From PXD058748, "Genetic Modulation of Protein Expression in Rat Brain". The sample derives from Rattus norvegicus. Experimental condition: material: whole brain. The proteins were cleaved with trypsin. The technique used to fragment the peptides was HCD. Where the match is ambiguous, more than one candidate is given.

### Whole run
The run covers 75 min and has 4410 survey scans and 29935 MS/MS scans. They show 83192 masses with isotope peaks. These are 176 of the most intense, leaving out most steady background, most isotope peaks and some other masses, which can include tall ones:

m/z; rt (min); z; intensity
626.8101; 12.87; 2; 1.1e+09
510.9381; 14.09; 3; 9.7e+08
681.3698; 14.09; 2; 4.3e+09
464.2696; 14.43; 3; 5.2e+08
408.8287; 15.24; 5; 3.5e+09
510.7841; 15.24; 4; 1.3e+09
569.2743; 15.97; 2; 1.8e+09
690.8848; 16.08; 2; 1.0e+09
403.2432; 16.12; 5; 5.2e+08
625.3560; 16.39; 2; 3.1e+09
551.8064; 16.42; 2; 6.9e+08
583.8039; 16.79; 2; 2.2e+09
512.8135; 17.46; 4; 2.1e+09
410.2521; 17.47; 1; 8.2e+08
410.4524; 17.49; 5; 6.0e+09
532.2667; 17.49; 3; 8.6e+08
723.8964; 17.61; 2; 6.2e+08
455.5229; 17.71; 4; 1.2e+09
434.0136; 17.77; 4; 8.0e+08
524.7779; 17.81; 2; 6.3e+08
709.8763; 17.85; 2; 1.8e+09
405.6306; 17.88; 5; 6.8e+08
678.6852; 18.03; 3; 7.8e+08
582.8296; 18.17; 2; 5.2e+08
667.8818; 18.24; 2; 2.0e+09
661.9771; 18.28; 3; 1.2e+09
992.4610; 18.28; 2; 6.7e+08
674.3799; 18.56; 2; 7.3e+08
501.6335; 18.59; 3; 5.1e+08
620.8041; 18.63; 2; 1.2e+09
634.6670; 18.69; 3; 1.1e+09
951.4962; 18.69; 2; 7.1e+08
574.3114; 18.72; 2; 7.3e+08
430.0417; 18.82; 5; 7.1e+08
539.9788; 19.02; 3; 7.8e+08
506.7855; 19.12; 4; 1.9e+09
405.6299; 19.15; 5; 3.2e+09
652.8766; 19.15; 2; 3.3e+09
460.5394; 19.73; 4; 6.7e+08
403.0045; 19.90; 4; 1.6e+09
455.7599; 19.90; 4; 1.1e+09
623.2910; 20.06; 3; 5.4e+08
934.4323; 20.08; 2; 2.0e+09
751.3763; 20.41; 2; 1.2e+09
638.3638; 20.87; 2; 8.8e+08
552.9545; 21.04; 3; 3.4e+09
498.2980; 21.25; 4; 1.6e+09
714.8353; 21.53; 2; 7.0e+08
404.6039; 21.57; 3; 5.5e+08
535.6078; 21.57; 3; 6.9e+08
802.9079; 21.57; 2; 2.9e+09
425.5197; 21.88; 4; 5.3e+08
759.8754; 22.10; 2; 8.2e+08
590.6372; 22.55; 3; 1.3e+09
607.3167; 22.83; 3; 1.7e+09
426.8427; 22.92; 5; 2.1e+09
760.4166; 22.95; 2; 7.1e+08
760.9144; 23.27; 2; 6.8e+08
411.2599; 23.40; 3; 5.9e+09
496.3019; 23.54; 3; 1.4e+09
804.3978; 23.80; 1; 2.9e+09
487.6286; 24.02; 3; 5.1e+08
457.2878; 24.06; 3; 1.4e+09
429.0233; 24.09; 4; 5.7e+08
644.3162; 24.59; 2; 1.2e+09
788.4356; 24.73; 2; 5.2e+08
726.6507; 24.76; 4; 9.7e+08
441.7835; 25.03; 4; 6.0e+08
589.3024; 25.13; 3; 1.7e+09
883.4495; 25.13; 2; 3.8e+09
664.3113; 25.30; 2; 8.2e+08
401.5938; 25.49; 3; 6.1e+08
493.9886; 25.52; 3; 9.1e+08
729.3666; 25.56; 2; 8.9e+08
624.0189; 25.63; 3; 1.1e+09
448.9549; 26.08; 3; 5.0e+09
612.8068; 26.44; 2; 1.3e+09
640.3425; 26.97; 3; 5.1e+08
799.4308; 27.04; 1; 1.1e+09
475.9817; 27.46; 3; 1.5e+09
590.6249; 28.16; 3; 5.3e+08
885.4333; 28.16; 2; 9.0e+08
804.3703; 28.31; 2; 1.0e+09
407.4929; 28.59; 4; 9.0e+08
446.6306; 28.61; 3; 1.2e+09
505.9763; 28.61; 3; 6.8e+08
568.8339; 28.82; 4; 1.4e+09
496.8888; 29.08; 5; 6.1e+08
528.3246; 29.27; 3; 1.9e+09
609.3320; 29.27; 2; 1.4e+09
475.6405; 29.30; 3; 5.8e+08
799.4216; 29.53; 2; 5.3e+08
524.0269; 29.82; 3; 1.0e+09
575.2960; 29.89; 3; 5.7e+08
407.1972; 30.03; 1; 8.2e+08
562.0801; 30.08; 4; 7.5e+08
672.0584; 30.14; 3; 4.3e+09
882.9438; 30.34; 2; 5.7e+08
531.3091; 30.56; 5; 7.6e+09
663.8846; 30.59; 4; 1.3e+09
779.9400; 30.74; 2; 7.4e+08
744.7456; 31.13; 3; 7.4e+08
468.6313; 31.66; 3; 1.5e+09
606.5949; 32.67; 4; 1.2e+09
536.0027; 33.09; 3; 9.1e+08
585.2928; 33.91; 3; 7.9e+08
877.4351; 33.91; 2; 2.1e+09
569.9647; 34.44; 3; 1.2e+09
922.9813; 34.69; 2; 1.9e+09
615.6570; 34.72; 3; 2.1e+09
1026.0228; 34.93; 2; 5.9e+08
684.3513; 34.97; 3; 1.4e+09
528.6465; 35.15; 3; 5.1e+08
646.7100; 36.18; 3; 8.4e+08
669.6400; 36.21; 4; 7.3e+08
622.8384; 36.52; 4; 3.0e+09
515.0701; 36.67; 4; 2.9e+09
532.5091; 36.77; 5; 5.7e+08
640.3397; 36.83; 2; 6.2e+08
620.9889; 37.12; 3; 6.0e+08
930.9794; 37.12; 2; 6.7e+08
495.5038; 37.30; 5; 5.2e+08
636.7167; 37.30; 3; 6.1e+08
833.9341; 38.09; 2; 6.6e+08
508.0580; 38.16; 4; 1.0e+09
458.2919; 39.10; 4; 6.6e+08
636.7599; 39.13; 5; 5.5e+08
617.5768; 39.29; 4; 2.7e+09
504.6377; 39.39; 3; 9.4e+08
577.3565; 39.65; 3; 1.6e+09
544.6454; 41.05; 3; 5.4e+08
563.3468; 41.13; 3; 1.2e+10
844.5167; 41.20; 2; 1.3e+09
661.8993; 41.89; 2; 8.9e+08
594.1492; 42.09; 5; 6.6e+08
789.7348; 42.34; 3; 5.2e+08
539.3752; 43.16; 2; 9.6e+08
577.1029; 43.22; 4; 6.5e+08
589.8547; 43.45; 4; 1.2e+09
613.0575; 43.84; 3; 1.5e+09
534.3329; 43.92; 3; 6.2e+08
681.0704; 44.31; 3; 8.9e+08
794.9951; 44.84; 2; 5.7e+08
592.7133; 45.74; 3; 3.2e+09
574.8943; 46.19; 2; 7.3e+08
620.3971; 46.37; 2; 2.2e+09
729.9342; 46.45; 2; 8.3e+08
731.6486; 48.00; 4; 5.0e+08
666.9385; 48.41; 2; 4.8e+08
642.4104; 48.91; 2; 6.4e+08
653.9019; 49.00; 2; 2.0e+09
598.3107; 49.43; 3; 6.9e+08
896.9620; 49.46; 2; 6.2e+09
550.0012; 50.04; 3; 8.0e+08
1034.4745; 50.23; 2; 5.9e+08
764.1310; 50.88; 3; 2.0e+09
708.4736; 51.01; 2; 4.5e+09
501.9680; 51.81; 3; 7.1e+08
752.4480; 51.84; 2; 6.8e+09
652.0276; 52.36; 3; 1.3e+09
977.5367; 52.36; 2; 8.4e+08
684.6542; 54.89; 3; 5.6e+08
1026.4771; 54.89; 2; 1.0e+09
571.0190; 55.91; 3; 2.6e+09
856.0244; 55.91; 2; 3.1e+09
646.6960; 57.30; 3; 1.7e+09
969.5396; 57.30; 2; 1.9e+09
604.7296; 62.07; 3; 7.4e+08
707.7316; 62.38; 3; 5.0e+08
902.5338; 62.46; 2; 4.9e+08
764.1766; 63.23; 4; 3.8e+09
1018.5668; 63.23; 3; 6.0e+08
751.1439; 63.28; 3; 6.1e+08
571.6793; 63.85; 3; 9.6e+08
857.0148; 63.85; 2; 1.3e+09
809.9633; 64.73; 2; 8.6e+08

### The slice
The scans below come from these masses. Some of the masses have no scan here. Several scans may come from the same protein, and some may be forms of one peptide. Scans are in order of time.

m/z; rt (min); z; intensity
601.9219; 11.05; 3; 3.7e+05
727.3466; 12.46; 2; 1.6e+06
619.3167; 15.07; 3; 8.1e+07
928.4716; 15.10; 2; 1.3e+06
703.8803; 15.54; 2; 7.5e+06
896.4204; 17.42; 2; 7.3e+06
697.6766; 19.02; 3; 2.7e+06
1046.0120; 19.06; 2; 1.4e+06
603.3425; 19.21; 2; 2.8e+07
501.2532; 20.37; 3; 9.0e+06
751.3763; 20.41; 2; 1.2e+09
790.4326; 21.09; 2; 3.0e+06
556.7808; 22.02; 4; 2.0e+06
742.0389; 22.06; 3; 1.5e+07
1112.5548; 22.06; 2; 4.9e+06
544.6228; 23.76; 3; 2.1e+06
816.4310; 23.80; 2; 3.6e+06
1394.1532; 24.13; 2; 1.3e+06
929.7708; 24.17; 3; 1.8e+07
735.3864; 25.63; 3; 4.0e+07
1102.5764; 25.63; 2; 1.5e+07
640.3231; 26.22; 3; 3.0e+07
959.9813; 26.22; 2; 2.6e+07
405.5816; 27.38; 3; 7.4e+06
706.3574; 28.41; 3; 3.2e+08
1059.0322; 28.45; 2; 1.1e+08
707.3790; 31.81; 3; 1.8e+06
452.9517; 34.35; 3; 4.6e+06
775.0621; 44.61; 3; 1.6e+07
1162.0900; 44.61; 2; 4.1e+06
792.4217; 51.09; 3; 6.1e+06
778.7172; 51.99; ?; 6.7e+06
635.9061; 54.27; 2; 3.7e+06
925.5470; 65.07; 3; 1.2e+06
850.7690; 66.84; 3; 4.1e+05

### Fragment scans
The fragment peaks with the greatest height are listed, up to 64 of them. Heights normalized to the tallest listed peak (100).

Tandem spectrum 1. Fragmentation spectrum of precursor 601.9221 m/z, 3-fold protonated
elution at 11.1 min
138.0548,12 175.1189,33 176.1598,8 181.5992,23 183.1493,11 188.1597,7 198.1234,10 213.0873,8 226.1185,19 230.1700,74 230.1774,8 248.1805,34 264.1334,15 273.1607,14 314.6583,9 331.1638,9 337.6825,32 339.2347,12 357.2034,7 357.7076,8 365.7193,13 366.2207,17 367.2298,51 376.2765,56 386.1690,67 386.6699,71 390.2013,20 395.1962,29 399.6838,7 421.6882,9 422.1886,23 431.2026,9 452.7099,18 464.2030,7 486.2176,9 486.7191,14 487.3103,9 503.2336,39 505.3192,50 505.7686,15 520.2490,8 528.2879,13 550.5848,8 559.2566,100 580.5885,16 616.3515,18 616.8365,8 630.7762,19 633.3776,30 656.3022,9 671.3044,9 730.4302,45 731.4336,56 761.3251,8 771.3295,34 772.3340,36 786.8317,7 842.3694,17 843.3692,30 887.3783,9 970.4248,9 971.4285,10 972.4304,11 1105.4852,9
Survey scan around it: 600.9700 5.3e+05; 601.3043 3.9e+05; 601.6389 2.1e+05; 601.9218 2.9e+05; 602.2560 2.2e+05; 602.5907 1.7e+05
Matched peaks:
y(1) 175.12
whole tag 230.17
y(4)++ 273.16
y(5)++ 337.68
b(1) 390.20
y(6)++ 395.20
y(7)++ 452.71
y(8)++ 503.23
y(4)-NH3 528.29
precursor-CH4SO+++ 580.59
y(7)-NH3 887.38
Putative peptide: [TMT6plex]-C[Carbamidomethyl]M[Oxidation]M[Oxidation]DTDDEVRDR, probability 0.90

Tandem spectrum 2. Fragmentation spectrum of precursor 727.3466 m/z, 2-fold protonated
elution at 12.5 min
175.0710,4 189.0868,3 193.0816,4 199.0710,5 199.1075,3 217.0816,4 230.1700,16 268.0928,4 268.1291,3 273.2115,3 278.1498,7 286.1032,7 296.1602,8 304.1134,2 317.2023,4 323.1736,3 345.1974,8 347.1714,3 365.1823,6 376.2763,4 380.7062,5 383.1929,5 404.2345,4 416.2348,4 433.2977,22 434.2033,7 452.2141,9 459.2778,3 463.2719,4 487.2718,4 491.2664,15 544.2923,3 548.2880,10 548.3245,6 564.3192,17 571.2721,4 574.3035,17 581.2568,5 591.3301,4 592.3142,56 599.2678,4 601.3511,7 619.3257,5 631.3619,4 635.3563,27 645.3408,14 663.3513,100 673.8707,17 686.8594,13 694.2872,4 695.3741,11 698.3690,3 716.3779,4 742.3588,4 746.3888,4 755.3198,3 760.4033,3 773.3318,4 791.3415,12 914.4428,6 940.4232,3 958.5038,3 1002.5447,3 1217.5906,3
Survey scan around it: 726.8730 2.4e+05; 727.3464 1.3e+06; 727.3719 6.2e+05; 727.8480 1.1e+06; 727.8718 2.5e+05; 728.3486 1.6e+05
Matched peaks:
y(2)-H2O 175.07
internal ST 189.09
y(2) 193.08
internal SE-H2O 199.07
internal PT 199.11
internal SE 217.08
whole tag 230.17
internal PPT-H2O 278.15
internal PPT 296.16
y(3)-H2O 304.11
b(1) 317.20
internal PPTS 383.19
b(2) 404.23
a(3) 463.27
b(3) 491.27
a(4) 564.32
b(4)-H2O 574.30
b(4) 592.31
internal PPTSSE 599.27
a(5) 635.36
b(5)-H2O 645.34
b(5) 663.35
y(7) 694.29
b(6) 760.40
y(8)-H2O 773.33
y(8) 791.34
b(8) 958.50
Putative peptide: [TMT6plex]-SSSTAPPTSSESS, probability 0.99

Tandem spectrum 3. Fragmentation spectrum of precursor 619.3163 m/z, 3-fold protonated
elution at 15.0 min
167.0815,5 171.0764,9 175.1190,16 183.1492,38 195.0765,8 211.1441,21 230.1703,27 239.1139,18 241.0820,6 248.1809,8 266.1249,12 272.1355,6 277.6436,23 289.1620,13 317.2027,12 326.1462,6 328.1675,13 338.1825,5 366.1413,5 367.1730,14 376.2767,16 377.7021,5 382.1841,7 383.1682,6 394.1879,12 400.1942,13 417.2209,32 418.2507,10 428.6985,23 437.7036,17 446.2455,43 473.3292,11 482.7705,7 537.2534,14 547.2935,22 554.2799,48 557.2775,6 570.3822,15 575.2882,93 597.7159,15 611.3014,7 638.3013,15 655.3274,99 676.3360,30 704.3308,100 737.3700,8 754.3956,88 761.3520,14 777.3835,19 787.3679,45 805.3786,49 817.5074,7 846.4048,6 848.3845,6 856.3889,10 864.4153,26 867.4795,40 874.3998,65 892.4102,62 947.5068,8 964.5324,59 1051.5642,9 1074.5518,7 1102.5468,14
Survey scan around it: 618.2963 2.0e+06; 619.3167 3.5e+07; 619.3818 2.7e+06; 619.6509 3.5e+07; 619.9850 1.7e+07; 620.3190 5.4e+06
Matched peaks:
y(1) 175.12
internal PL-CO 183.15
internal PL 211.14
whole tag 230.17
internal TH 239.11
internal HQ 266.12
y(2)-NH3 272.14
y(4)++ 277.64
y(2) 289.16
b(1) 317.20
y(5)++ 328.17
internal VTH 338.18
internal THQ 367.17
y(6)++ 377.70
y(3)-NH3 400.19
y(3) 417.22
a(2) 418.25
b(2) 446.25
y(8)++ 482.77
y(4)-NH3 537.25
a(3) 547.29
y(4) 554.28
b(3)-H2O 557.28
b(3) 575.29
y(5)-NH3 638.30
y(5) 655.33
a(4) 676.34
b(4) 704.33
y(6)-NH3 737.37
y(6) 754.40
a(5) 777.38
b(5)-H2O 787.37
b(5) 805.38
a(6) 864.42
y(7) 867.48
b(6)-H2O 874.40
b(6) 892.41
y(8)-NH3 947.51
y(8) 964.53
y(9) 1051.56
a(8) 1074.55
b(8) 1102.55
Putative peptide: [TMT6plex]-SEEETSPLVTHQNR, probability 0.99

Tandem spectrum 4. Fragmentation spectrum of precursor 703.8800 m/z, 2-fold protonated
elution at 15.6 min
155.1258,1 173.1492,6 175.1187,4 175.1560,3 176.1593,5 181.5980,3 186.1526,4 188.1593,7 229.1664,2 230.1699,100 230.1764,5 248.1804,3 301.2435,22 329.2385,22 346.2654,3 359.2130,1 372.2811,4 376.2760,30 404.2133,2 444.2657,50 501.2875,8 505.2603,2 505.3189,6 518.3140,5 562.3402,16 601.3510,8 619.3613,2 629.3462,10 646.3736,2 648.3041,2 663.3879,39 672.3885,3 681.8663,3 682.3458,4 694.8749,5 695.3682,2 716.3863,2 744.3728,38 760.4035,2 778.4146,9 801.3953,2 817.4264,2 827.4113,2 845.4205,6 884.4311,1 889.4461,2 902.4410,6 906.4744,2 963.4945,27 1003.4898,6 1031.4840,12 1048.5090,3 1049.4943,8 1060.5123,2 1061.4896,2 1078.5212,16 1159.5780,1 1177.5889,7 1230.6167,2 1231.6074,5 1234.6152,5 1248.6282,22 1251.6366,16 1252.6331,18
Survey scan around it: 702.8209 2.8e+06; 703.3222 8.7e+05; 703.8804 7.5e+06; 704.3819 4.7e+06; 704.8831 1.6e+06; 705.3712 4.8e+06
Matched peaks:
whole tag 230.17
a(1) 301.24
b(1) 329.24
y(1) 376.28
b(2) 444.27
b(3) 501.29
y(2) 505.32
y(3) 562.34
a(4) 601.35
b(4) 629.35
y(4) 663.39
precursor-H2O++ 694.87
precursor-NH3++ 695.37
b(5) 744.37
y(5)-H2O 760.40
y(5) 778.41
a(6) 817.43
b(6)-H2O 827.41
b(6) 845.42
b(7)-H2O 884.43
y(6)-NH3 889.45
b(7) 902.44
y(6) 906.47
y(7) 963.49
a(8) 1003.49
b(8) 1031.48
y(8)-H2O 1060.51
y(8)-NH3 1061.49
y(8) 1078.52
Putative peptide: [TMT6plex]-VDGQDTGEK[TMT6plex], probability 0.99

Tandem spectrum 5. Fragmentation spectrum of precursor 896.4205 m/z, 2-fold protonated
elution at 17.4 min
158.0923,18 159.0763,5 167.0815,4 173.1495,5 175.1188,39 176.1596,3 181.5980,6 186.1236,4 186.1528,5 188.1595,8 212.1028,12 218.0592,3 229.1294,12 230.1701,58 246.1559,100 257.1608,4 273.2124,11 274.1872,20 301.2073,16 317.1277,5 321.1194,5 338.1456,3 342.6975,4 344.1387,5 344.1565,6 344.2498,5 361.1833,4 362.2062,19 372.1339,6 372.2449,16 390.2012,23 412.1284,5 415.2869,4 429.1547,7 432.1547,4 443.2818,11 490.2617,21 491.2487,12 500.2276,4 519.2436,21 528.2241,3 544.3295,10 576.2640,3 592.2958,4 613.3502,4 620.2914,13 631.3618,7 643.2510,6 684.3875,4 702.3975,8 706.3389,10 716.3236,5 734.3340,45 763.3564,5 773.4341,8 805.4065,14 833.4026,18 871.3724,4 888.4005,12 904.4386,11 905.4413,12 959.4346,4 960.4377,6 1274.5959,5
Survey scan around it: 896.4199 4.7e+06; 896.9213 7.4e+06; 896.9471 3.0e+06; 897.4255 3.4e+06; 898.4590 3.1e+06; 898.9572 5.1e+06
Matched peaks:
y(1)-NH3 158.09
y(1) 175.12
internal PN 212.10
internal C[Carbamidomethyl]G 218.06
y(2)-NH3 229.13
whole tag 230.17
y(2) 246.16
internal C[Carbamidomethyl]GV 317.13
y(3)-NH3 344.16
y(3) 361.18
a(1) 362.21
internal PNC[Carbamidomethyl] 372.13
b(1) 390.20
internal PNC[Carbamidomethyl]G 429.15
internal C[Carbamidomethyl]GVD 432.15
a(2) 491.25
b(2) 519.24
internal PNC[Carbamidomethyl]GV 528.22
a(3) 592.30
b(3) 620.29
internal PNC[Carbamidomethyl]GVD 643.25
a(4) 706.34
b(4)-H2O 716.32
b(4) 734.33
a(5) 805.41
b(5) 833.40
y(8)-NH3 871.37
y(8) 888.40
b(6) 904.44
b(6) isotope 905.44
y(9) 959.43
Putative peptide: [TMT6plex]-C[Carbamidomethyl]ETNVAPNC[Carbamidomethyl]GVDAR, probability 0.99

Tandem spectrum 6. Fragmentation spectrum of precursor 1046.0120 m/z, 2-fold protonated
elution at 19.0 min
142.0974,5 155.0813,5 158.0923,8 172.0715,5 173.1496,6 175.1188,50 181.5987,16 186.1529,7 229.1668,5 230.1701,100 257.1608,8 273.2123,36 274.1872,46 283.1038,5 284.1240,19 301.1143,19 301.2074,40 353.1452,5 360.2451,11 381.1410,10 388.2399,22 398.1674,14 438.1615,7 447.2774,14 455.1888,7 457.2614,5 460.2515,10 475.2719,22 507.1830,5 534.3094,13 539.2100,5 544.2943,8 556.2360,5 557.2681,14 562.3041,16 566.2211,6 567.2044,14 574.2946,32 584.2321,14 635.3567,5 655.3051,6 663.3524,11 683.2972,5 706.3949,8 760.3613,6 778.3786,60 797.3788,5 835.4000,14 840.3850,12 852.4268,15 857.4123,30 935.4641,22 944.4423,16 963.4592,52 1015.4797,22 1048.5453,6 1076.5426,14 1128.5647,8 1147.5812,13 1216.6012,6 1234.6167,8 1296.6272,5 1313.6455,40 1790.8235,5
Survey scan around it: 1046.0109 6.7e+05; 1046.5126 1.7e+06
Matched peaks:
internal PG 155.08
y(1)-NH3 158.09
internal NG 172.07
y(1) 175.12
whole tag 230.17
y(2)-NH3 257.16
a(1) 273.21
y(2) 274.19
internal PGE 284.12
internal DGQ 301.11
b(1) 301.21
a(2) 360.25
b(2) 388.24
internal PGEN 398.17
a(3) 447.28
internal PGENG 455.19
b(3)-H2O 457.26
y(4) 460.25
b(3) 475.27
a(4) 534.31
b(4)-H2O 544.29
y(5)-NH3 557.27
b(4) 562.30
y(5) 574.29
internal PGENGE 584.23
a(5) 635.36
b(5) 663.35
y(7) 760.36
b(6) 778.38
b(7) 835.40
y(8)-NH3 840.39
y(8) 857.41
a(8) 935.46
y(9) 944.44
b(8) 963.46
y(10) 1015.48
a(9) 1048.55
b(9) 1076.54
y(11) 1128.56
b(10) 1147.58
b(11)-H2O 1216.60
b(11) 1234.62
y(13)-NH3 1296.63
y(13) 1313.65
y(18) 1790.82
Putative peptide: [TMT6plex]-ASSSTDGQLASPGENGEVR, probability 0.99

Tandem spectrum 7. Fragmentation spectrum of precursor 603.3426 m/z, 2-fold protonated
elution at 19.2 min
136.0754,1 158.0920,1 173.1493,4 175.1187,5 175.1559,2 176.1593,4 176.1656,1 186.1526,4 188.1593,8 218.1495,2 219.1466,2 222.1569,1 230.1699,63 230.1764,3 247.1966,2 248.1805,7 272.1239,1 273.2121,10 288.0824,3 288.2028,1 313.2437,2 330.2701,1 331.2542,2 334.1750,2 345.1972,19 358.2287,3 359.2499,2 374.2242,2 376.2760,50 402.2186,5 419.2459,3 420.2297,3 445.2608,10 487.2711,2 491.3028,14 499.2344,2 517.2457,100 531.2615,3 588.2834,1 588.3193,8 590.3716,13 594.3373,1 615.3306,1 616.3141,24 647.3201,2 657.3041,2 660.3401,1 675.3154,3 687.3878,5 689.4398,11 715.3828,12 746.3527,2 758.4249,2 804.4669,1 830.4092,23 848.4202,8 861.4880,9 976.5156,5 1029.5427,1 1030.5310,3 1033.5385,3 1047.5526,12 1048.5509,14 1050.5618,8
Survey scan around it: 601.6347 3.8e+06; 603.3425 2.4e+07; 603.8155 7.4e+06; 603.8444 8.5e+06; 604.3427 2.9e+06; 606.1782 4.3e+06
Matched peaks: none made
Putative peptide: unidentified

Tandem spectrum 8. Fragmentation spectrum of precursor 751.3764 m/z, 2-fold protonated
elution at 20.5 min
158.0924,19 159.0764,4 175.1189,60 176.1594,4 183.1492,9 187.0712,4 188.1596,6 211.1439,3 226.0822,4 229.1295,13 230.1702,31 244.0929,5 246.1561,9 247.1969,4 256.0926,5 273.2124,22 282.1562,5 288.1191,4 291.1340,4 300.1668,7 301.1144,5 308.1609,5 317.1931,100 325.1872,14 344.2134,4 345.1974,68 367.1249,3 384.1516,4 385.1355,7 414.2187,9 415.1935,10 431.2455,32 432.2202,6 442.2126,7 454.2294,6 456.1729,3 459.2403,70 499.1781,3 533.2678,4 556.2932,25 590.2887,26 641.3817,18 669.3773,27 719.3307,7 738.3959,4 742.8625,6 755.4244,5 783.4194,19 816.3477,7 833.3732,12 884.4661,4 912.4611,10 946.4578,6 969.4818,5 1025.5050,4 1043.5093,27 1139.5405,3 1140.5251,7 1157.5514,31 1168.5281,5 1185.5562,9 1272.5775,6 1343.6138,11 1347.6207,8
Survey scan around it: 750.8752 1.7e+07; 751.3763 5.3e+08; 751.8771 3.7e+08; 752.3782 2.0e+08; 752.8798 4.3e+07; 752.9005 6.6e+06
Matched peaks:
y(1)-NH3 158.09
internal GT 159.08
y(1) 175.12
internal PL-CO 183.15
internal EG 187.07
internal PL 211.14
internal NE-H2O 226.08
y(2)-NH3 229.13
whole tag 230.17
internal NE 244.09
y(2) 246.16
internal EGT 288.12
y(3)-NH3 300.17
internal NEG 301.11
y(3) 317.19
internal NPL 325.19
b(1) 345.20
y(4)-NH3 415.19
a(2) 431.25
y(4) 432.22
b(2)-NH3 442.21
internal PLNE 454.23
b(2) 459.24
y(5) 533.27
b(3) 556.29
y(6) 590.29
a(4) 641.38
b(4) 669.38
y(7) 719.33
precursor-NH3++ 742.86
a(5) 755.42
b(5) 783.42
y(8)-NH3 816.35
y(8) 833.37
a(6) 884.47
b(6) 912.46
y(9) 946.46
b(7) 969.48
y(10)-H2O 1025.51
y(10) 1043.51
y(11)-H2O 1139.54
y(11)-NH3 1140.53
y(11) 1157.55
b(9)-NH3 1168.53
b(9) 1185.56
Putative peptide: [TMT6plex]-DNPLNEGTDAAR, probability 0.99

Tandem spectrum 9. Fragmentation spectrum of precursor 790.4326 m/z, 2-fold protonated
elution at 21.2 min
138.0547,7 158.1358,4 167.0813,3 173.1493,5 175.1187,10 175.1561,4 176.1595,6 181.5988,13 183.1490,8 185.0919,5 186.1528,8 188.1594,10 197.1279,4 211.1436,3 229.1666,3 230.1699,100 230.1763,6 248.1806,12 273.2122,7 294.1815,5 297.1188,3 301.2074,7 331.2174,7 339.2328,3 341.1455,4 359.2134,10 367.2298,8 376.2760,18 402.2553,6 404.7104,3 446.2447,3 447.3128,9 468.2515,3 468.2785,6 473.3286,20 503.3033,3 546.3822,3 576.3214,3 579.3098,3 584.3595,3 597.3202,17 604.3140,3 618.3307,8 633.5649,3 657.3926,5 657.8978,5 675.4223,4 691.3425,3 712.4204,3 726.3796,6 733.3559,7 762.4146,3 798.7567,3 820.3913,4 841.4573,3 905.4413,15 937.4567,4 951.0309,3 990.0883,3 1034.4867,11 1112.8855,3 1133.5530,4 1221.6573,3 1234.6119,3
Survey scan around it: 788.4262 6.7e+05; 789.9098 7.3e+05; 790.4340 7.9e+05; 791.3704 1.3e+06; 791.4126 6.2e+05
Matched peaks:
whole tag 230.17
a(1) 331.22
b(1) 359.21
y(1) 376.28
b(2) 446.24
y(2) 447.31
y(3) 546.38
a(4) 576.32
b(4) 604.31
y(4) 675.42
b(5) 691.34
b(7) 905.44
b(8) 1034.49
b(9) 1133.55
y(10) 1221.66
Putative peptide: [TMT6plex]-ESGTSVDEVAK[TMT6plex], probability 0.99

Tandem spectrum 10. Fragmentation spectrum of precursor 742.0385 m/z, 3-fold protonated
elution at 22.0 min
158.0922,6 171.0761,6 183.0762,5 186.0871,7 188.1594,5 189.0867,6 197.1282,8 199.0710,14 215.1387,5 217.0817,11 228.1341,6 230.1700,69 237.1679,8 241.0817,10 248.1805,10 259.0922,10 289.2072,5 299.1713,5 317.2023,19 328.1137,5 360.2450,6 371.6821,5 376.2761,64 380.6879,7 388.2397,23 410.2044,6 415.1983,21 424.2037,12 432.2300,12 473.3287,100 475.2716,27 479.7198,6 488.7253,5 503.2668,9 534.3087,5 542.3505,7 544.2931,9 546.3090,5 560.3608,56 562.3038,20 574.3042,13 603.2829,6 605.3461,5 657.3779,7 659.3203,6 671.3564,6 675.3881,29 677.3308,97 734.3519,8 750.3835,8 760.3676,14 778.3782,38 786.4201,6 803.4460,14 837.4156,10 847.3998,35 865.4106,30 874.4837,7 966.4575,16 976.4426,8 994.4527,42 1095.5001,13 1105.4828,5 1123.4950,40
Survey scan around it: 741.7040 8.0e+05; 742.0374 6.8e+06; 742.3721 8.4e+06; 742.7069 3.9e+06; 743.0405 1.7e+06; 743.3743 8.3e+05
Matched peaks:
internal NA-CO 158.09
internal TS-H2O 171.08
internal NA 186.09
internal TS 189.09
internal DT-H2O 199.07
internal DT 217.08
internal LN 228.13
whole tag 230.17
y(2)++ 237.17
internal EE-H2O 241.08
internal EE 259.09
a(1) 289.21
internal LNA 299.17
b(1) 317.20
a(2) 360.25
y(1) 376.28
b(2) 388.24
y(2) 473.33
b(3) 475.27
a(4) 534.31
y(3)-H2O 542.35
b(4)-H2O 544.29
y(3) 560.36
b(4) 562.30
y(4)-H2O 657.38
b(5)-H2O 659.32
y(4) 675.39
b(5) 677.33
a(6) 750.38
b(6)-H2O 760.37
b(6) 778.38
y(5)-NH3 786.42
y(5) 803.45
a(7) 837.42
b(7)-H2O 847.40
b(7) 865.41
y(6) 874.48
a(8) 966.46
b(8)-H2O 976.44
b(8) 994.45
a(9) 1095.50
b(9)-H2O 1105.48
b(9) 1123.50
Putative peptide: [TMT6plex]-SASSDTSEELNAQDSPK[TMT6plex], probability 0.99

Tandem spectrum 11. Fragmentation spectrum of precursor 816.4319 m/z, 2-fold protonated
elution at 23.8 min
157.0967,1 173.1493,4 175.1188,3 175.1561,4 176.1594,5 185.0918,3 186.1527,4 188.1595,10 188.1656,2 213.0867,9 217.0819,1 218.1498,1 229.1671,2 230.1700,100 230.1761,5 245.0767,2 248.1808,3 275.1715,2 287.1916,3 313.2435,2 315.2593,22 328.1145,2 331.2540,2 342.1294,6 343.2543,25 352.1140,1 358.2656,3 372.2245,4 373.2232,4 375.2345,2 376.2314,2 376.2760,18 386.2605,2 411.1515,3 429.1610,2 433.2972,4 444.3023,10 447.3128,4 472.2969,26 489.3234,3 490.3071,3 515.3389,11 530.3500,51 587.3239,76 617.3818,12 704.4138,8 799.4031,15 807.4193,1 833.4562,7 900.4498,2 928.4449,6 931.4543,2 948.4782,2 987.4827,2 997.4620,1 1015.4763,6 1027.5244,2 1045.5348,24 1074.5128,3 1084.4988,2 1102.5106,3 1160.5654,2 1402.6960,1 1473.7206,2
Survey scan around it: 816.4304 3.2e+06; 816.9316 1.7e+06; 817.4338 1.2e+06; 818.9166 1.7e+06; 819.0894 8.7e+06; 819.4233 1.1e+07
Matched peaks:
internal SP-CO 157.10
internal SP 185.09
internal DP 213.09
internal ES 217.08
whole tag 230.17
internal ED 245.08
a(1) 315.26
internal DPD 328.11
internal EDP 342.13
b(1) 343.25
y(1)-H2O 358.27
y(1) 376.28
internal PDES 429.16
y(2) 433.30
a(2) 444.30
b(2) 472.30
y(3) 530.35
b(3) 587.32
y(4) 617.38
y(5) 704.41
b(5) 799.40
precursor-H2O++ 807.42
y(6) 833.46
a(6) 900.45
b(6) 928.44
y(7)-NH3 931.45
y(7) 948.48
a(7) 987.48
b(7)-H2O 997.46
b(7) 1015.48
y(8)-H2O 1027.52
y(8) 1045.53
a(8) 1074.51
b(8)-H2O 1084.50
b(8) 1102.51
y(9) 1160.57
Putative peptide: [TMT6plex]-LEDPDESSPGK[TMT6plex], probability 0.99

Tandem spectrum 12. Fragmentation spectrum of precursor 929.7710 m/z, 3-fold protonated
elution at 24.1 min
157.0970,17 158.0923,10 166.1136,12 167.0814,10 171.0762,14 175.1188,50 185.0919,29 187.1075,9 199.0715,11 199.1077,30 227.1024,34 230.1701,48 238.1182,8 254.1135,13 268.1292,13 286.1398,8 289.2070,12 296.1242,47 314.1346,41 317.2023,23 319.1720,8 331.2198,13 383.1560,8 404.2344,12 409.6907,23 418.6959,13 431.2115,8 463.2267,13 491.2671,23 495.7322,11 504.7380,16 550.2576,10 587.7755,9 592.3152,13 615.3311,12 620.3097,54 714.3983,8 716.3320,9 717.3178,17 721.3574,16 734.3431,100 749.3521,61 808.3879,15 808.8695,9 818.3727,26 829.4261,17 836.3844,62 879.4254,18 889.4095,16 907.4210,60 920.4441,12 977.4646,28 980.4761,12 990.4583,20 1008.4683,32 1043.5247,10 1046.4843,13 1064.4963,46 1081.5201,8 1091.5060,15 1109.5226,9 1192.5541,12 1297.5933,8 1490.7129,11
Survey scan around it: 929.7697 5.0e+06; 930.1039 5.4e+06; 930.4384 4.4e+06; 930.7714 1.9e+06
Matched peaks:
internal SP-CO 157.10
y(1)-NH3 158.09
internal SP-H2O 167.08
y(1) 175.12
internal SP 185.09
internal SV 187.11
internal PE-CO 199.11
internal PE 227.10
whole tag 230.17
internal TSP-H2O 268.13
internal TSP 286.14
a(1) 289.21
internal SPE-H2O 296.12
internal SPE 314.13
b(1) 317.20
y(3) 319.17
b(2) 404.23
y(5) 463.23
b(3) 491.27
y(6) 550.26
a(4) 592.32
b(4) 620.31
y(8)-H2O 716.33
y(8)-NH3 717.32
a(5) 721.36
y(8) 734.34
b(5) 749.35
a(6) 808.39
b(6)-H2O 818.37
b(6) 836.38
a(7) 879.43
b(7)-H2O 889.41
b(7) 907.42
y(10) 920.44
y(11) 977.46
a(8) 980.48
b(8)-H2O 990.46
b(8) 1008.47
y(12)-H2O 1046.48
y(12) 1064.50
a(9) 1081.52
b(9)-H2O 1091.51
b(9) 1109.52
b(11) 1297.59
y(16) 1490.71
Putative peptide: [TMT6plex]-SSSEESATTTSPESISGSVPSSGSSGR, probability 0.99

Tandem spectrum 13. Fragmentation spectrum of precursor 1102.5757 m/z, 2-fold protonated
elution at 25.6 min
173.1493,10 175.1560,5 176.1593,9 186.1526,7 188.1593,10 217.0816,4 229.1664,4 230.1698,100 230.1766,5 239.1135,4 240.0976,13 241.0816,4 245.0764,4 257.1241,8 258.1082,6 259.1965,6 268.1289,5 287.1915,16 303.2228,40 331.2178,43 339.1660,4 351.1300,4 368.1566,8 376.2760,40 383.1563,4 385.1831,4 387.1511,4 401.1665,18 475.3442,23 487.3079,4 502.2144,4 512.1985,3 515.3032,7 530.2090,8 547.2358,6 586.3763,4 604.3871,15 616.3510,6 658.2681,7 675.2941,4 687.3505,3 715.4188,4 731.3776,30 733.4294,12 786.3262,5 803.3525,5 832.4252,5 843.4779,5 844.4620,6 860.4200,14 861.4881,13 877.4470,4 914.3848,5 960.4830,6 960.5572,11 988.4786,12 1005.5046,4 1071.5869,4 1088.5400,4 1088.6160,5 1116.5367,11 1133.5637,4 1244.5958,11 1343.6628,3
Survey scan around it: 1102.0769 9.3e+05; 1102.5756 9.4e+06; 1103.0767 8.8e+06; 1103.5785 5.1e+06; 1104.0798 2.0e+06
Matched peaks:
internal TD 217.08
whole tag 230.17
internal EQ-H2O 240.10
internal DE 245.08
internal QQ 257.12
internal EQ 258.11
a(1) 303.22
b(1) 331.22
y(1) 376.28
internal QQQ 385.18
internal QEE 387.15
internal PSTD 401.17
y(2) 475.34
a(3) 487.31
b(3) 515.30
internal PSTDE 530.21
y(3)-H2O 586.38
y(3) 604.39
b(4) 616.35
internal PSTDEQ 658.27
y(4)-H2O 715.42
b(5) 731.38
y(4) 733.43
a(6) 832.43
y(5)-H2O 843.48
y(5)-NH3 844.46
b(6) 860.42
y(5) 861.49
a(7) 960.48
y(6) 960.56
b(7) 988.48
y(7)-NH3 1071.59
a(8) 1088.54
y(7) 1088.62
b(8) 1116.54
b(9) 1244.60
b(10) 1343.66
Putative peptide: [TMT6plex]-TPSTDEQQQVQEEVK[TMT6plex], probability 0.99

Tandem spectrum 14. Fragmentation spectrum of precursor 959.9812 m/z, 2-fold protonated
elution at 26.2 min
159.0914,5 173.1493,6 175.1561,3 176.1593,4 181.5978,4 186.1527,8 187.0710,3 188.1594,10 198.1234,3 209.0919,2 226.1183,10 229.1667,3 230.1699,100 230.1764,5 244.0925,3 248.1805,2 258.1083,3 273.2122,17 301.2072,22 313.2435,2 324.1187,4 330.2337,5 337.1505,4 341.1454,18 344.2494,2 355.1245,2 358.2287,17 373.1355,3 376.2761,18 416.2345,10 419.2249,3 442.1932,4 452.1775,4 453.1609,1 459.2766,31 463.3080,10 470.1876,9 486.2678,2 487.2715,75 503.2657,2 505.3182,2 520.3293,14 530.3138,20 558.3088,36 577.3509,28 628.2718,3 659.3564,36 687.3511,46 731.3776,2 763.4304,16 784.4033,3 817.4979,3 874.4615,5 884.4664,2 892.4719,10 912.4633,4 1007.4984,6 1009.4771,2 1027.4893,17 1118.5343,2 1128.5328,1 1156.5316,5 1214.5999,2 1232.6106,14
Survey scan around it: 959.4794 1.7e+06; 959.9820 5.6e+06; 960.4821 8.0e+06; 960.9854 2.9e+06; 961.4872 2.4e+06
Matched peaks:
imm(W) 159.09
internal GE 187.07
internal PQ-CO 198.12
internal PQ 226.12
whole tag 230.17
internal QD 244.09
internal GEA 258.11
a(1) 273.21
b(1) 301.21
a(2) 330.23
internal PQD 341.15
internal QDE-H2O 355.12
b(2) 358.23
internal QDE 373.14
y(1) 376.28
a(3) 459.28
y(2) 463.31
internal EPQD 470.19
b(3) 487.27
y(3) 520.33
a(4) 530.31
b(4) 558.31
y(4) 577.35
a(5) 659.36
b(5) 687.35
y(5) 763.43
b(6) 784.40
y(6)-H2O 874.46
a(7) 884.47
y(6) 892.47
b(7) 912.46
y(7) 1007.50
b(8)-H2O 1009.48
b(8) 1027.49
y(8)-NH3 1118.53
a(9) 1128.53
b(9) 1156.53
y(9)-H2O 1214.60
y(9) 1232.61
Putative peptide: [TMT6plex]-AGEAEPQDEWGGSK[TMT6plex], probability 0.99

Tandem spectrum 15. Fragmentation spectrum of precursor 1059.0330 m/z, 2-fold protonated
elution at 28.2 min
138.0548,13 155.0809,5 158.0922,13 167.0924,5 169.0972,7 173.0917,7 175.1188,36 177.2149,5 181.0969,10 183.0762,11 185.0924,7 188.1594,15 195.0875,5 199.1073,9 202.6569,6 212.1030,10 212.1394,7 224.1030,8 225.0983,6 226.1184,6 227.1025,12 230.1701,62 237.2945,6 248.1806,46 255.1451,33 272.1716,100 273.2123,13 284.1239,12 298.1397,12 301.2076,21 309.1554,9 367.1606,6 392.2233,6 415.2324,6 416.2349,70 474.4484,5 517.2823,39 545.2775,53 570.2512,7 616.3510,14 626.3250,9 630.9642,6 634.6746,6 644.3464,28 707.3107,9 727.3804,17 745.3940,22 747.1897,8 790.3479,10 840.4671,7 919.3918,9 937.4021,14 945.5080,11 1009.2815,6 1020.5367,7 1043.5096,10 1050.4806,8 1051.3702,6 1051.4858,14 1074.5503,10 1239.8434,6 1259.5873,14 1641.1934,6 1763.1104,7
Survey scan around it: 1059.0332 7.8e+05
Matched peaks:
internal GP 155.08
y(1)-NH3 158.09
internal PA 169.10
y(1) 175.12
internal EP-CO 199.11
internal GPA 226.12
internal EP 227.10
whole tag 230.17
y(2)-NH3 255.15
y(2) 272.17
a(1) 273.21
internal PAE 298.14
b(1) 301.21
b(2) 416.23
a(3) 517.28
b(3) 545.28
a(4) 616.35
y(6) 626.33
b(4) 644.35
y(7) 727.38
b(5) 745.39
b(6)-H2O 840.47
b(7) 945.51
y(11) 1043.51
b(8) 1074.55
y(13) 1259.59
Putative peptide: [TMT6plex]-ADEVTLSEAGSTTGPAEPR, probability 0.99

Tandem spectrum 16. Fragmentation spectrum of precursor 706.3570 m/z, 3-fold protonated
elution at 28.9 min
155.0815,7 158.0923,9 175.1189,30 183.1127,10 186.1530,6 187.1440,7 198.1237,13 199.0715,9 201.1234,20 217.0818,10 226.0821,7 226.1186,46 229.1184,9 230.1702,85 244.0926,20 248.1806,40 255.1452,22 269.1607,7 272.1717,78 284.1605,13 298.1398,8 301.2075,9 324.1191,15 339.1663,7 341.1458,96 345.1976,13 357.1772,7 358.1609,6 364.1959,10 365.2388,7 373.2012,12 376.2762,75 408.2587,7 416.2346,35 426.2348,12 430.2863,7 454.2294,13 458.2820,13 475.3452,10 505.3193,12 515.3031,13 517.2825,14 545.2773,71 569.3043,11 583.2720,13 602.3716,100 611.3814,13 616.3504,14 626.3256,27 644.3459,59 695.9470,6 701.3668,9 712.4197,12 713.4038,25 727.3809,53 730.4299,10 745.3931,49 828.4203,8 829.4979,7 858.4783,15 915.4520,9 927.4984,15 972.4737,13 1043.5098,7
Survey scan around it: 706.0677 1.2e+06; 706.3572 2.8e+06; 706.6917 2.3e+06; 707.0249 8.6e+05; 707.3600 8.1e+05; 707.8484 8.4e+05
Same neutral mass as scan 15, in a different charge state. Recurring here: that scan's b(2), b(3), b(4), b(5), y(1), y(2), y(6) and y(11).
Matched peaks:
y(1)-NH3 158.09
y(1) 175.12
internal GPA 226.12
whole tag 230.17
y(2)-NH3 255.15
y(2) 272.17
internal PAE 298.14
b(1) 301.21
internal TTGP 357.18
b(2) 416.23
a(3) 517.28
b(3) 545.28
y(5) 569.30
a(4) 616.35
y(6) 626.33
b(4) 644.35
b(5) 745.39
y(8) 828.42
b(6) 858.48
y(9) 915.45
b(7)-H2O 927.50
y(10) 972.47
y(11) 1043.51
Putative peptide: [TMT6plex]-ADEVTLSEAGSTTGPAEPR, probability 0.99

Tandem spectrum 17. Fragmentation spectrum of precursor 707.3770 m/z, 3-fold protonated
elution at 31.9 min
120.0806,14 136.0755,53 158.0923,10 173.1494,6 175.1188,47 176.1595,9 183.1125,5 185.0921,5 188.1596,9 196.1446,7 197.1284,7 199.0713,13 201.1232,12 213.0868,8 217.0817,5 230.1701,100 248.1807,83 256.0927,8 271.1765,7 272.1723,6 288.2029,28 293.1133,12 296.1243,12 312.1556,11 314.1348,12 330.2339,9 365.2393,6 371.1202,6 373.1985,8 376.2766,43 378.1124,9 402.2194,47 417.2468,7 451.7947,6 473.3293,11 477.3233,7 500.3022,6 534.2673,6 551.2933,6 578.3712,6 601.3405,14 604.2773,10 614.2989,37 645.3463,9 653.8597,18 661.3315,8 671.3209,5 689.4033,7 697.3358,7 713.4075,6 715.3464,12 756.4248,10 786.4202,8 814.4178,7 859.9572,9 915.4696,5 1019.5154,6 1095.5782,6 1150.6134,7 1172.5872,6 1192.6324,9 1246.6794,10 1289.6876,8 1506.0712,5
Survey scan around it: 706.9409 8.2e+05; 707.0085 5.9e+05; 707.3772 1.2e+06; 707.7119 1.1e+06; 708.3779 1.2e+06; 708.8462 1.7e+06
Matched peaks:
y(1)-NH3 158.09
y(1) 175.12
whole tag 230.17
y(2)-NH3 271.18
y(2) 288.20
internal PDT-H2O 296.12
internal PDT 314.13
b(2) 402.22
y(3) 417.25
internal PPAER 551.29
b(4) 614.30
y(11)-NH3++ 645.35
y(11)++ 653.86
b(5)-H2O 697.34
b(5) 715.35
y(6) 756.42
a(6) 786.42
b(6) 814.42
y(15)++ 859.96
y(9)-NH3 1095.58
y(10)-NH3 1192.63
y(11)-NH3 1289.69
Putative peptide: [TMT6plex]-GDPDTVPPAERPLEELR, probability 0.99

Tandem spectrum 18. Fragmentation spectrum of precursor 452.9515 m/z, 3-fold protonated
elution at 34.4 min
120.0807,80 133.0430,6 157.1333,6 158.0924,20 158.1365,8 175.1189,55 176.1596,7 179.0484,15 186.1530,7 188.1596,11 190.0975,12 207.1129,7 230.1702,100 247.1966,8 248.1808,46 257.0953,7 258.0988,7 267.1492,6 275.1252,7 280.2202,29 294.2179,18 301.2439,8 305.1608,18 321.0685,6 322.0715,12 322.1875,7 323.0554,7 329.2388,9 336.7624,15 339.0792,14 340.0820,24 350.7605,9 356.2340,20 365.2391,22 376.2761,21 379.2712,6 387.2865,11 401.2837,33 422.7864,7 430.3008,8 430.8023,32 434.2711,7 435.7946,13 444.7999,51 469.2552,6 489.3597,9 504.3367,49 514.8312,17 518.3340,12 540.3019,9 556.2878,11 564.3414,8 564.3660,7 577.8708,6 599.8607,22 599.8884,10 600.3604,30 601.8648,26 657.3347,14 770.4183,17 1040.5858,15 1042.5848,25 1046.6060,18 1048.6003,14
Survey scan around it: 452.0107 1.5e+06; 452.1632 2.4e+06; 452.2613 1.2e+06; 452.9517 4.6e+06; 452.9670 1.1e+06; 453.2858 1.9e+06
Matched peaks:
imm(F) 120.08
y(1)-NH3 158.09
y(1) 175.12
whole tag 230.17
b(1)++ 294.22
y(2)-NH3 305.16
y(2) 322.19
b(2)++ 350.76
b(3)++ 401.28
b(4)-H2O++ 435.79
b(4)++ 444.80
y(3) 469.26
b(5)++ 518.33
y(4) 556.29
y(5) 657.33
y(6) 770.42
Putative peptide: [TMT6plex]-K[TMT6plex]LTSFFR, probability 0.99

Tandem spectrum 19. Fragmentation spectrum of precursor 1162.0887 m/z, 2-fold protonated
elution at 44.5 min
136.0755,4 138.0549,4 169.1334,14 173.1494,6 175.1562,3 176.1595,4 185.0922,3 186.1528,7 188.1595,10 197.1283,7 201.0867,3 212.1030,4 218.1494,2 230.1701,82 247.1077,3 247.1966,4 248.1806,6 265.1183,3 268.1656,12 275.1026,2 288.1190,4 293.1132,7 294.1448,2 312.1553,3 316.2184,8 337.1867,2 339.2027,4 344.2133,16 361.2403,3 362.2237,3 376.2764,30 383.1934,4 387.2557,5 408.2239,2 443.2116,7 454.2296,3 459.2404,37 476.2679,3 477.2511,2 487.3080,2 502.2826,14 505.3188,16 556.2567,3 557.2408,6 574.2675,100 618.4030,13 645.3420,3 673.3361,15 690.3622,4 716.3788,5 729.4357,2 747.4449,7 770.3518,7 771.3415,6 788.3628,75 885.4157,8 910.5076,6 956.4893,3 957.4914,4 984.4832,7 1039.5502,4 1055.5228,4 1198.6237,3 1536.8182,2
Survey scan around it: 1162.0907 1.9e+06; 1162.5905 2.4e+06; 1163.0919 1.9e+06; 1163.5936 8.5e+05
Matched peaks:
imm(Y) 136.08
internal PV-CO 169.13
internal PV 197.13
internal AE 201.09
whole tag 230.17
internal EY-CO 265.12
internal PVA 268.17
internal EY-H2O 275.10
internal SAE 288.12
internal EY 293.11
internal VDP 312.16
a(1) 316.22
internal PVAA 339.20
b(1) 344.21
y(1) 376.28
internal DPVA 383.19
b(2) 459.24
y(2)-H2O 487.31
y(2) 505.32
b(3)-H2O 556.26
b(3)-NH3 557.24
b(3) 574.27
y(3) 618.40
a(4) 645.34
b(4) 673.34
y(4)-H2O 729.44
y(4) 747.44
b(5)-H2O 770.35
b(5)-NH3 771.34
b(5) 788.36
b(6) 885.42
y(5) 910.51
a(7) 956.49
b(7) 984.48
y(6) 1039.55
b(8) 1055.52
Putative peptide: [TMT6plex]-NDDVDPVAASAEYELEK[TMT6plex], probability 0.99

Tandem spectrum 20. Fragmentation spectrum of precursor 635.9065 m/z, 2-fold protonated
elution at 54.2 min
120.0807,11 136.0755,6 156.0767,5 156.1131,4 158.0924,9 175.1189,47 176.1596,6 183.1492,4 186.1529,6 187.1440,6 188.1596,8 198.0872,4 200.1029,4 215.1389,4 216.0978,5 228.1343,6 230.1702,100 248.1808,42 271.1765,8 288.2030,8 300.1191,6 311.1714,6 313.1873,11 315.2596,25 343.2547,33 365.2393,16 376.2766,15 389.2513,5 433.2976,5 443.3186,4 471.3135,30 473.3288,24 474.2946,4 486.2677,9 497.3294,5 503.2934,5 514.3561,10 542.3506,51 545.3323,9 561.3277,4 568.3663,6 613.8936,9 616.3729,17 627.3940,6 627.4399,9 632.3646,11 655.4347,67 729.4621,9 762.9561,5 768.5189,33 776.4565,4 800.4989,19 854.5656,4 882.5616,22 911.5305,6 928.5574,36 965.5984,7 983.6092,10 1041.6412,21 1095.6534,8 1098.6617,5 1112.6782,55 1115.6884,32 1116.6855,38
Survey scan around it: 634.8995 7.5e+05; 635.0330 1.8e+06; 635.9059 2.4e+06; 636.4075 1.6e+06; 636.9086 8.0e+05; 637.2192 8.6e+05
Matched peaks:
y(1)-NH3 158.09
y(1) 175.12
internal TL-CO 187.14
internal NT-H2O 198.09
internal QA 200.10
internal TL 215.14
internal NT 216.10
internal LN 228.13
whole tag 230.17
y(2)-NH3 271.18
y(2) 288.20
internal QAL 313.19
a(1) 315.26
b(1) 343.25
y(3) 389.25
a(2) 443.32
b(2) 471.31
y(4)-NH3 486.27
y(4) 503.29
a(3) 514.36
b(3) 542.35
y(5) 616.37
precursor-NH3++ 627.39
a(4) 627.44
b(4) 655.43
y(6) 729.46
b(5) 768.52
y(7) 800.50
a(6) 854.57
b(6) 882.56
y(8)-NH3 911.53
y(8) 928.56
b(7)-H2O 965.60
b(7) 983.61
Putative peptide: [TMT6plex]-LQALLNTLR, probability 0.99

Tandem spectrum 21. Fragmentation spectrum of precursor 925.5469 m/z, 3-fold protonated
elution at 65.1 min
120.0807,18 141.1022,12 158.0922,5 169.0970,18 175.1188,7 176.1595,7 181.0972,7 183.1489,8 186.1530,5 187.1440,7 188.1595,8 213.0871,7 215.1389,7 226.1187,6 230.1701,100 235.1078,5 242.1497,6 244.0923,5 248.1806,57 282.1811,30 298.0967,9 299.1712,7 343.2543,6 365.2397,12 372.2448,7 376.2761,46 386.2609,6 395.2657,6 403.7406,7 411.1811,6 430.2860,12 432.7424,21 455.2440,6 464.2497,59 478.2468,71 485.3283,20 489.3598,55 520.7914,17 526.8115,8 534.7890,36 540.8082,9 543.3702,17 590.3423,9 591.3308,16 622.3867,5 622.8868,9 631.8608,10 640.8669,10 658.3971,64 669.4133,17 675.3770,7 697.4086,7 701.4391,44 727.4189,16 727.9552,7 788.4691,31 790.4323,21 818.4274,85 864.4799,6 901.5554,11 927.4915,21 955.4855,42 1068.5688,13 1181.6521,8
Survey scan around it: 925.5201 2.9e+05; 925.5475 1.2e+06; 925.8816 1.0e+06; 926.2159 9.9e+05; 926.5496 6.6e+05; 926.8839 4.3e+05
Matched peaks:
internal PA-CO 141.10
internal PA 169.10
internal PD 213.09
whole tag 230.17
internal LQ 242.15
internal IPA 282.18
internal C[Carbamidomethyl]H 298.10
internal LQG 299.17
y(1) 376.28
internal IIPA 395.27
internal C[Carbamidomethyl]HI 411.18
b(2) 430.29
b(6)++ 478.25
y(2) 489.36
b(7)++ 534.79
b(3) 543.37
b(8)++ 591.33
b(4) 658.40
b(10)++ 675.38
y(4) 701.44
y(5) 788.47
a(5) 790.43
b(5) 818.43
y(6) 901.56
a(6) 927.49
b(6) 955.49
b(7) 1068.57
b(8) 1181.65
Putative peptide: [TMT6plex]-SLLDC[Carbamidomethyl]HIIPALLQGLLSPDLK[TMT6plex], probability 0.99

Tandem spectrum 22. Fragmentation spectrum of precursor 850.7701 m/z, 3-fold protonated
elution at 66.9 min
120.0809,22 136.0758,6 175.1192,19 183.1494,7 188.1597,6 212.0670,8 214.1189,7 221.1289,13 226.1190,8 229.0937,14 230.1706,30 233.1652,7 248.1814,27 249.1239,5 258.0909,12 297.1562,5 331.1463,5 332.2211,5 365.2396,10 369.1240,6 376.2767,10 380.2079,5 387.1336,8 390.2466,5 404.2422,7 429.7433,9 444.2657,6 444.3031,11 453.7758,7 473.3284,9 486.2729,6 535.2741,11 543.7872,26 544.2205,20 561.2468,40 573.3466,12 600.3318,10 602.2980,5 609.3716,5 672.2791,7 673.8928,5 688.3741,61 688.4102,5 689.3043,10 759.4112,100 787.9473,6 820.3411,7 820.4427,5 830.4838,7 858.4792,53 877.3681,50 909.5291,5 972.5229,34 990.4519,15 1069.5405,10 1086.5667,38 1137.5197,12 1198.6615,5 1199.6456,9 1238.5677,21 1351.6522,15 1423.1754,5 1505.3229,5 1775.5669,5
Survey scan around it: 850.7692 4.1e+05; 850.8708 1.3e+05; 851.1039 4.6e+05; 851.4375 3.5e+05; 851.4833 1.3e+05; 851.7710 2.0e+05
Matched peaks:
imm(F) 120.08
y(1) 175.12
internal VN 214.12
internal TF-CO 221.13
internal QP 226.12
internal NN 229.09
whole tag 230.17
internal TF 249.12
internal PC[Carbamidomethyl] 258.09
internal PC[Carbamidomethyl]E-H2O 369.12
internal PC[Carbamidomethyl]E 387.13
b(2) 444.30
y(4)-NH3 544.22
y(4) 561.25
b(3) 573.35
y(5)-NH3 672.28
b(4) 688.37
y(5) 689.30
b(5) 759.41
y(6) 820.34
a(6) 830.48
b(6) 858.48
y(7) 877.37
b(7) 972.52
y(8) 990.45
b(8)-NH3 1069.54
b(8) 1086.57
y(9) 1137.52
b(9) 1199.65
y(10) 1238.57
y(11) 1351.65
Putative peptide: [TMT6plex]-TLEDAVNNIITFLGMQPC[Carbamidomethyl]ER, probability 0.99

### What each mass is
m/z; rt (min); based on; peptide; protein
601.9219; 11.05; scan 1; [TMT6plex]-C[Carbamidomethyl]M[Oxidation]M[Oxidation]DTDDEVRDR; Copg2
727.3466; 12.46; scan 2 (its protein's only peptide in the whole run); [TMT6plex]-SSSTAPPTSSESS; Kcnn2 (rests on one peptide)
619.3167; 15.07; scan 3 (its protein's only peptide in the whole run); [TMT6plex]-SEEETSPLVTHQNR; Slc1a4 (rests on one peptide)
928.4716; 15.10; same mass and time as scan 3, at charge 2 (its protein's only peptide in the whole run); [TMT6plex]-SEEETSPLVTHQNR; Slc1a4 (rests on one peptide)
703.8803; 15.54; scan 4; [TMT6plex]-VDGQDTGEK[TMT6plex]; Lars2
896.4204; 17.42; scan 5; [TMT6plex]-C[Carbamidomethyl]ETNVAPNC[Carbamidomethyl]GVDAR; Prkce
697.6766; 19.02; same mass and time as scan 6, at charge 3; [TMT6plex]-ASSSTDGQLASPGENGEVR; Prkce
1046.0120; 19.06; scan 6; [TMT6plex]-ASSSTDGQLASPGENGEVR; Prkce
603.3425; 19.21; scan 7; no label; -
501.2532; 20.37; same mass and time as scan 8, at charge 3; [TMT6plex]-DNPLNEGTDAAR; Syngr1
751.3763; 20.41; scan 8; [TMT6plex]-DNPLNEGTDAAR; Syngr1
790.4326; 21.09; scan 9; [TMT6plex]-ESGTSVDEVAK[TMT6plex]; Metap2
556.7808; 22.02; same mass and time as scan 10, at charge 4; [TMT6plex]-SASSDTSEELNAQDSPK[TMT6plex]; Nherf1
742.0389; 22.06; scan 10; [TMT6plex]-SASSDTSEELNAQDSPK[TMT6plex]; Nherf1
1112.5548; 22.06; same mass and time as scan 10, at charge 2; [TMT6plex]-SASSDTSEELNAQDSPK[TMT6plex]; Nherf1
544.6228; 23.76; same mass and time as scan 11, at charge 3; [TMT6plex]-LEDPDESSPGK[TMT6plex]; Rftn2
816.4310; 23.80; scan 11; [TMT6plex]-LEDPDESSPGK[TMT6plex]; Rftn2
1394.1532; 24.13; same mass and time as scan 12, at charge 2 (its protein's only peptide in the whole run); [TMT6plex]-SSSEESATTTSPESISGSVPSSGSSGR; Rad23a (rests on one peptide)
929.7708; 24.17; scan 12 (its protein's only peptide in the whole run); [TMT6plex]-SSSEESATTTSPESISGSVPSSGSSGR; Rad23a (rests on one peptide)
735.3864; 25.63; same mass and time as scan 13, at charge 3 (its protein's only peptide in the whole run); [TMT6plex]-TPSTDEQQQVQEEVK[TMT6plex]; C9h2orf88 (rests on one peptide)
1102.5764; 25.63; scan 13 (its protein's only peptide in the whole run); [TMT6plex]-TPSTDEQQQVQEEVK[TMT6plex]; C9h2orf88 (rests on one peptide)
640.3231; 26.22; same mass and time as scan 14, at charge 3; [TMT6plex]-AGEAEPQDEWGGSK[TMT6plex]; Ppp1r9a
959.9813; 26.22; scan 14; [TMT6plex]-AGEAEPQDEWGGSK[TMT6plex]; Ppp1r9a
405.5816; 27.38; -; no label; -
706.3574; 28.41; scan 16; [TMT6plex]-ADEVTLSEAGSTTGPAEPR; Palm
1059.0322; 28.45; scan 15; [TMT6plex]-ADEVTLSEAGSTTGPAEPR; Palm
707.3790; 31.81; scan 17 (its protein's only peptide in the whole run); [TMT6plex]-GDPDTVPPAERPLEELR; Rtn2 (rests on one peptide)
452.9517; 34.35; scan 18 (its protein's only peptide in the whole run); [TMT6plex]-K[TMT6plex]LTSFFR; Casp3 (rests on one peptide)
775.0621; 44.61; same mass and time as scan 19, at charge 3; [TMT6plex]-NDDVDPVAASAEYELEK[TMT6plex]; Ppp1r9a
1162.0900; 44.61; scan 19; [TMT6plex]-NDDVDPVAASAEYELEK[TMT6plex]; Ppp1r9a
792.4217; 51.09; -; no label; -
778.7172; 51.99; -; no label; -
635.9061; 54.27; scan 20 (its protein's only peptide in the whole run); [TMT6plex]-LQALLNTLR; Jakmip3 (rests on one peptide)
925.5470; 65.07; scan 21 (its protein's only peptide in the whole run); [TMT6plex]-SLLDC[Carbamidomethyl]HIIPALLQGLLSPDLK[TMT6plex]; Armc8 (rests on one peptide)
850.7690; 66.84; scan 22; [TMT6plex]-TLEDAVNNIITFLGMQPC[Carbamidomethyl]ER; Copg2

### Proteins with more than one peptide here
- Scans 1 and 22: 2 peptides of Coatomer subunit gamma (Copg2, A0ABK0L4I3). These scans cover residues 531-542 and 808-827 of its 886 residues.
- Scans 5 and 6: 2 peptides of Protein kinase C epsilon type (Prkce, P09216). These scans cover residues 284-297 and 378-396 of its 737 residues.
- Scans 14 and 19: 2 peptides of Neurabin-1 (Ppp1r9a, O35867). These scans cover residues 166-179 and 480-496 of its 1095 residues.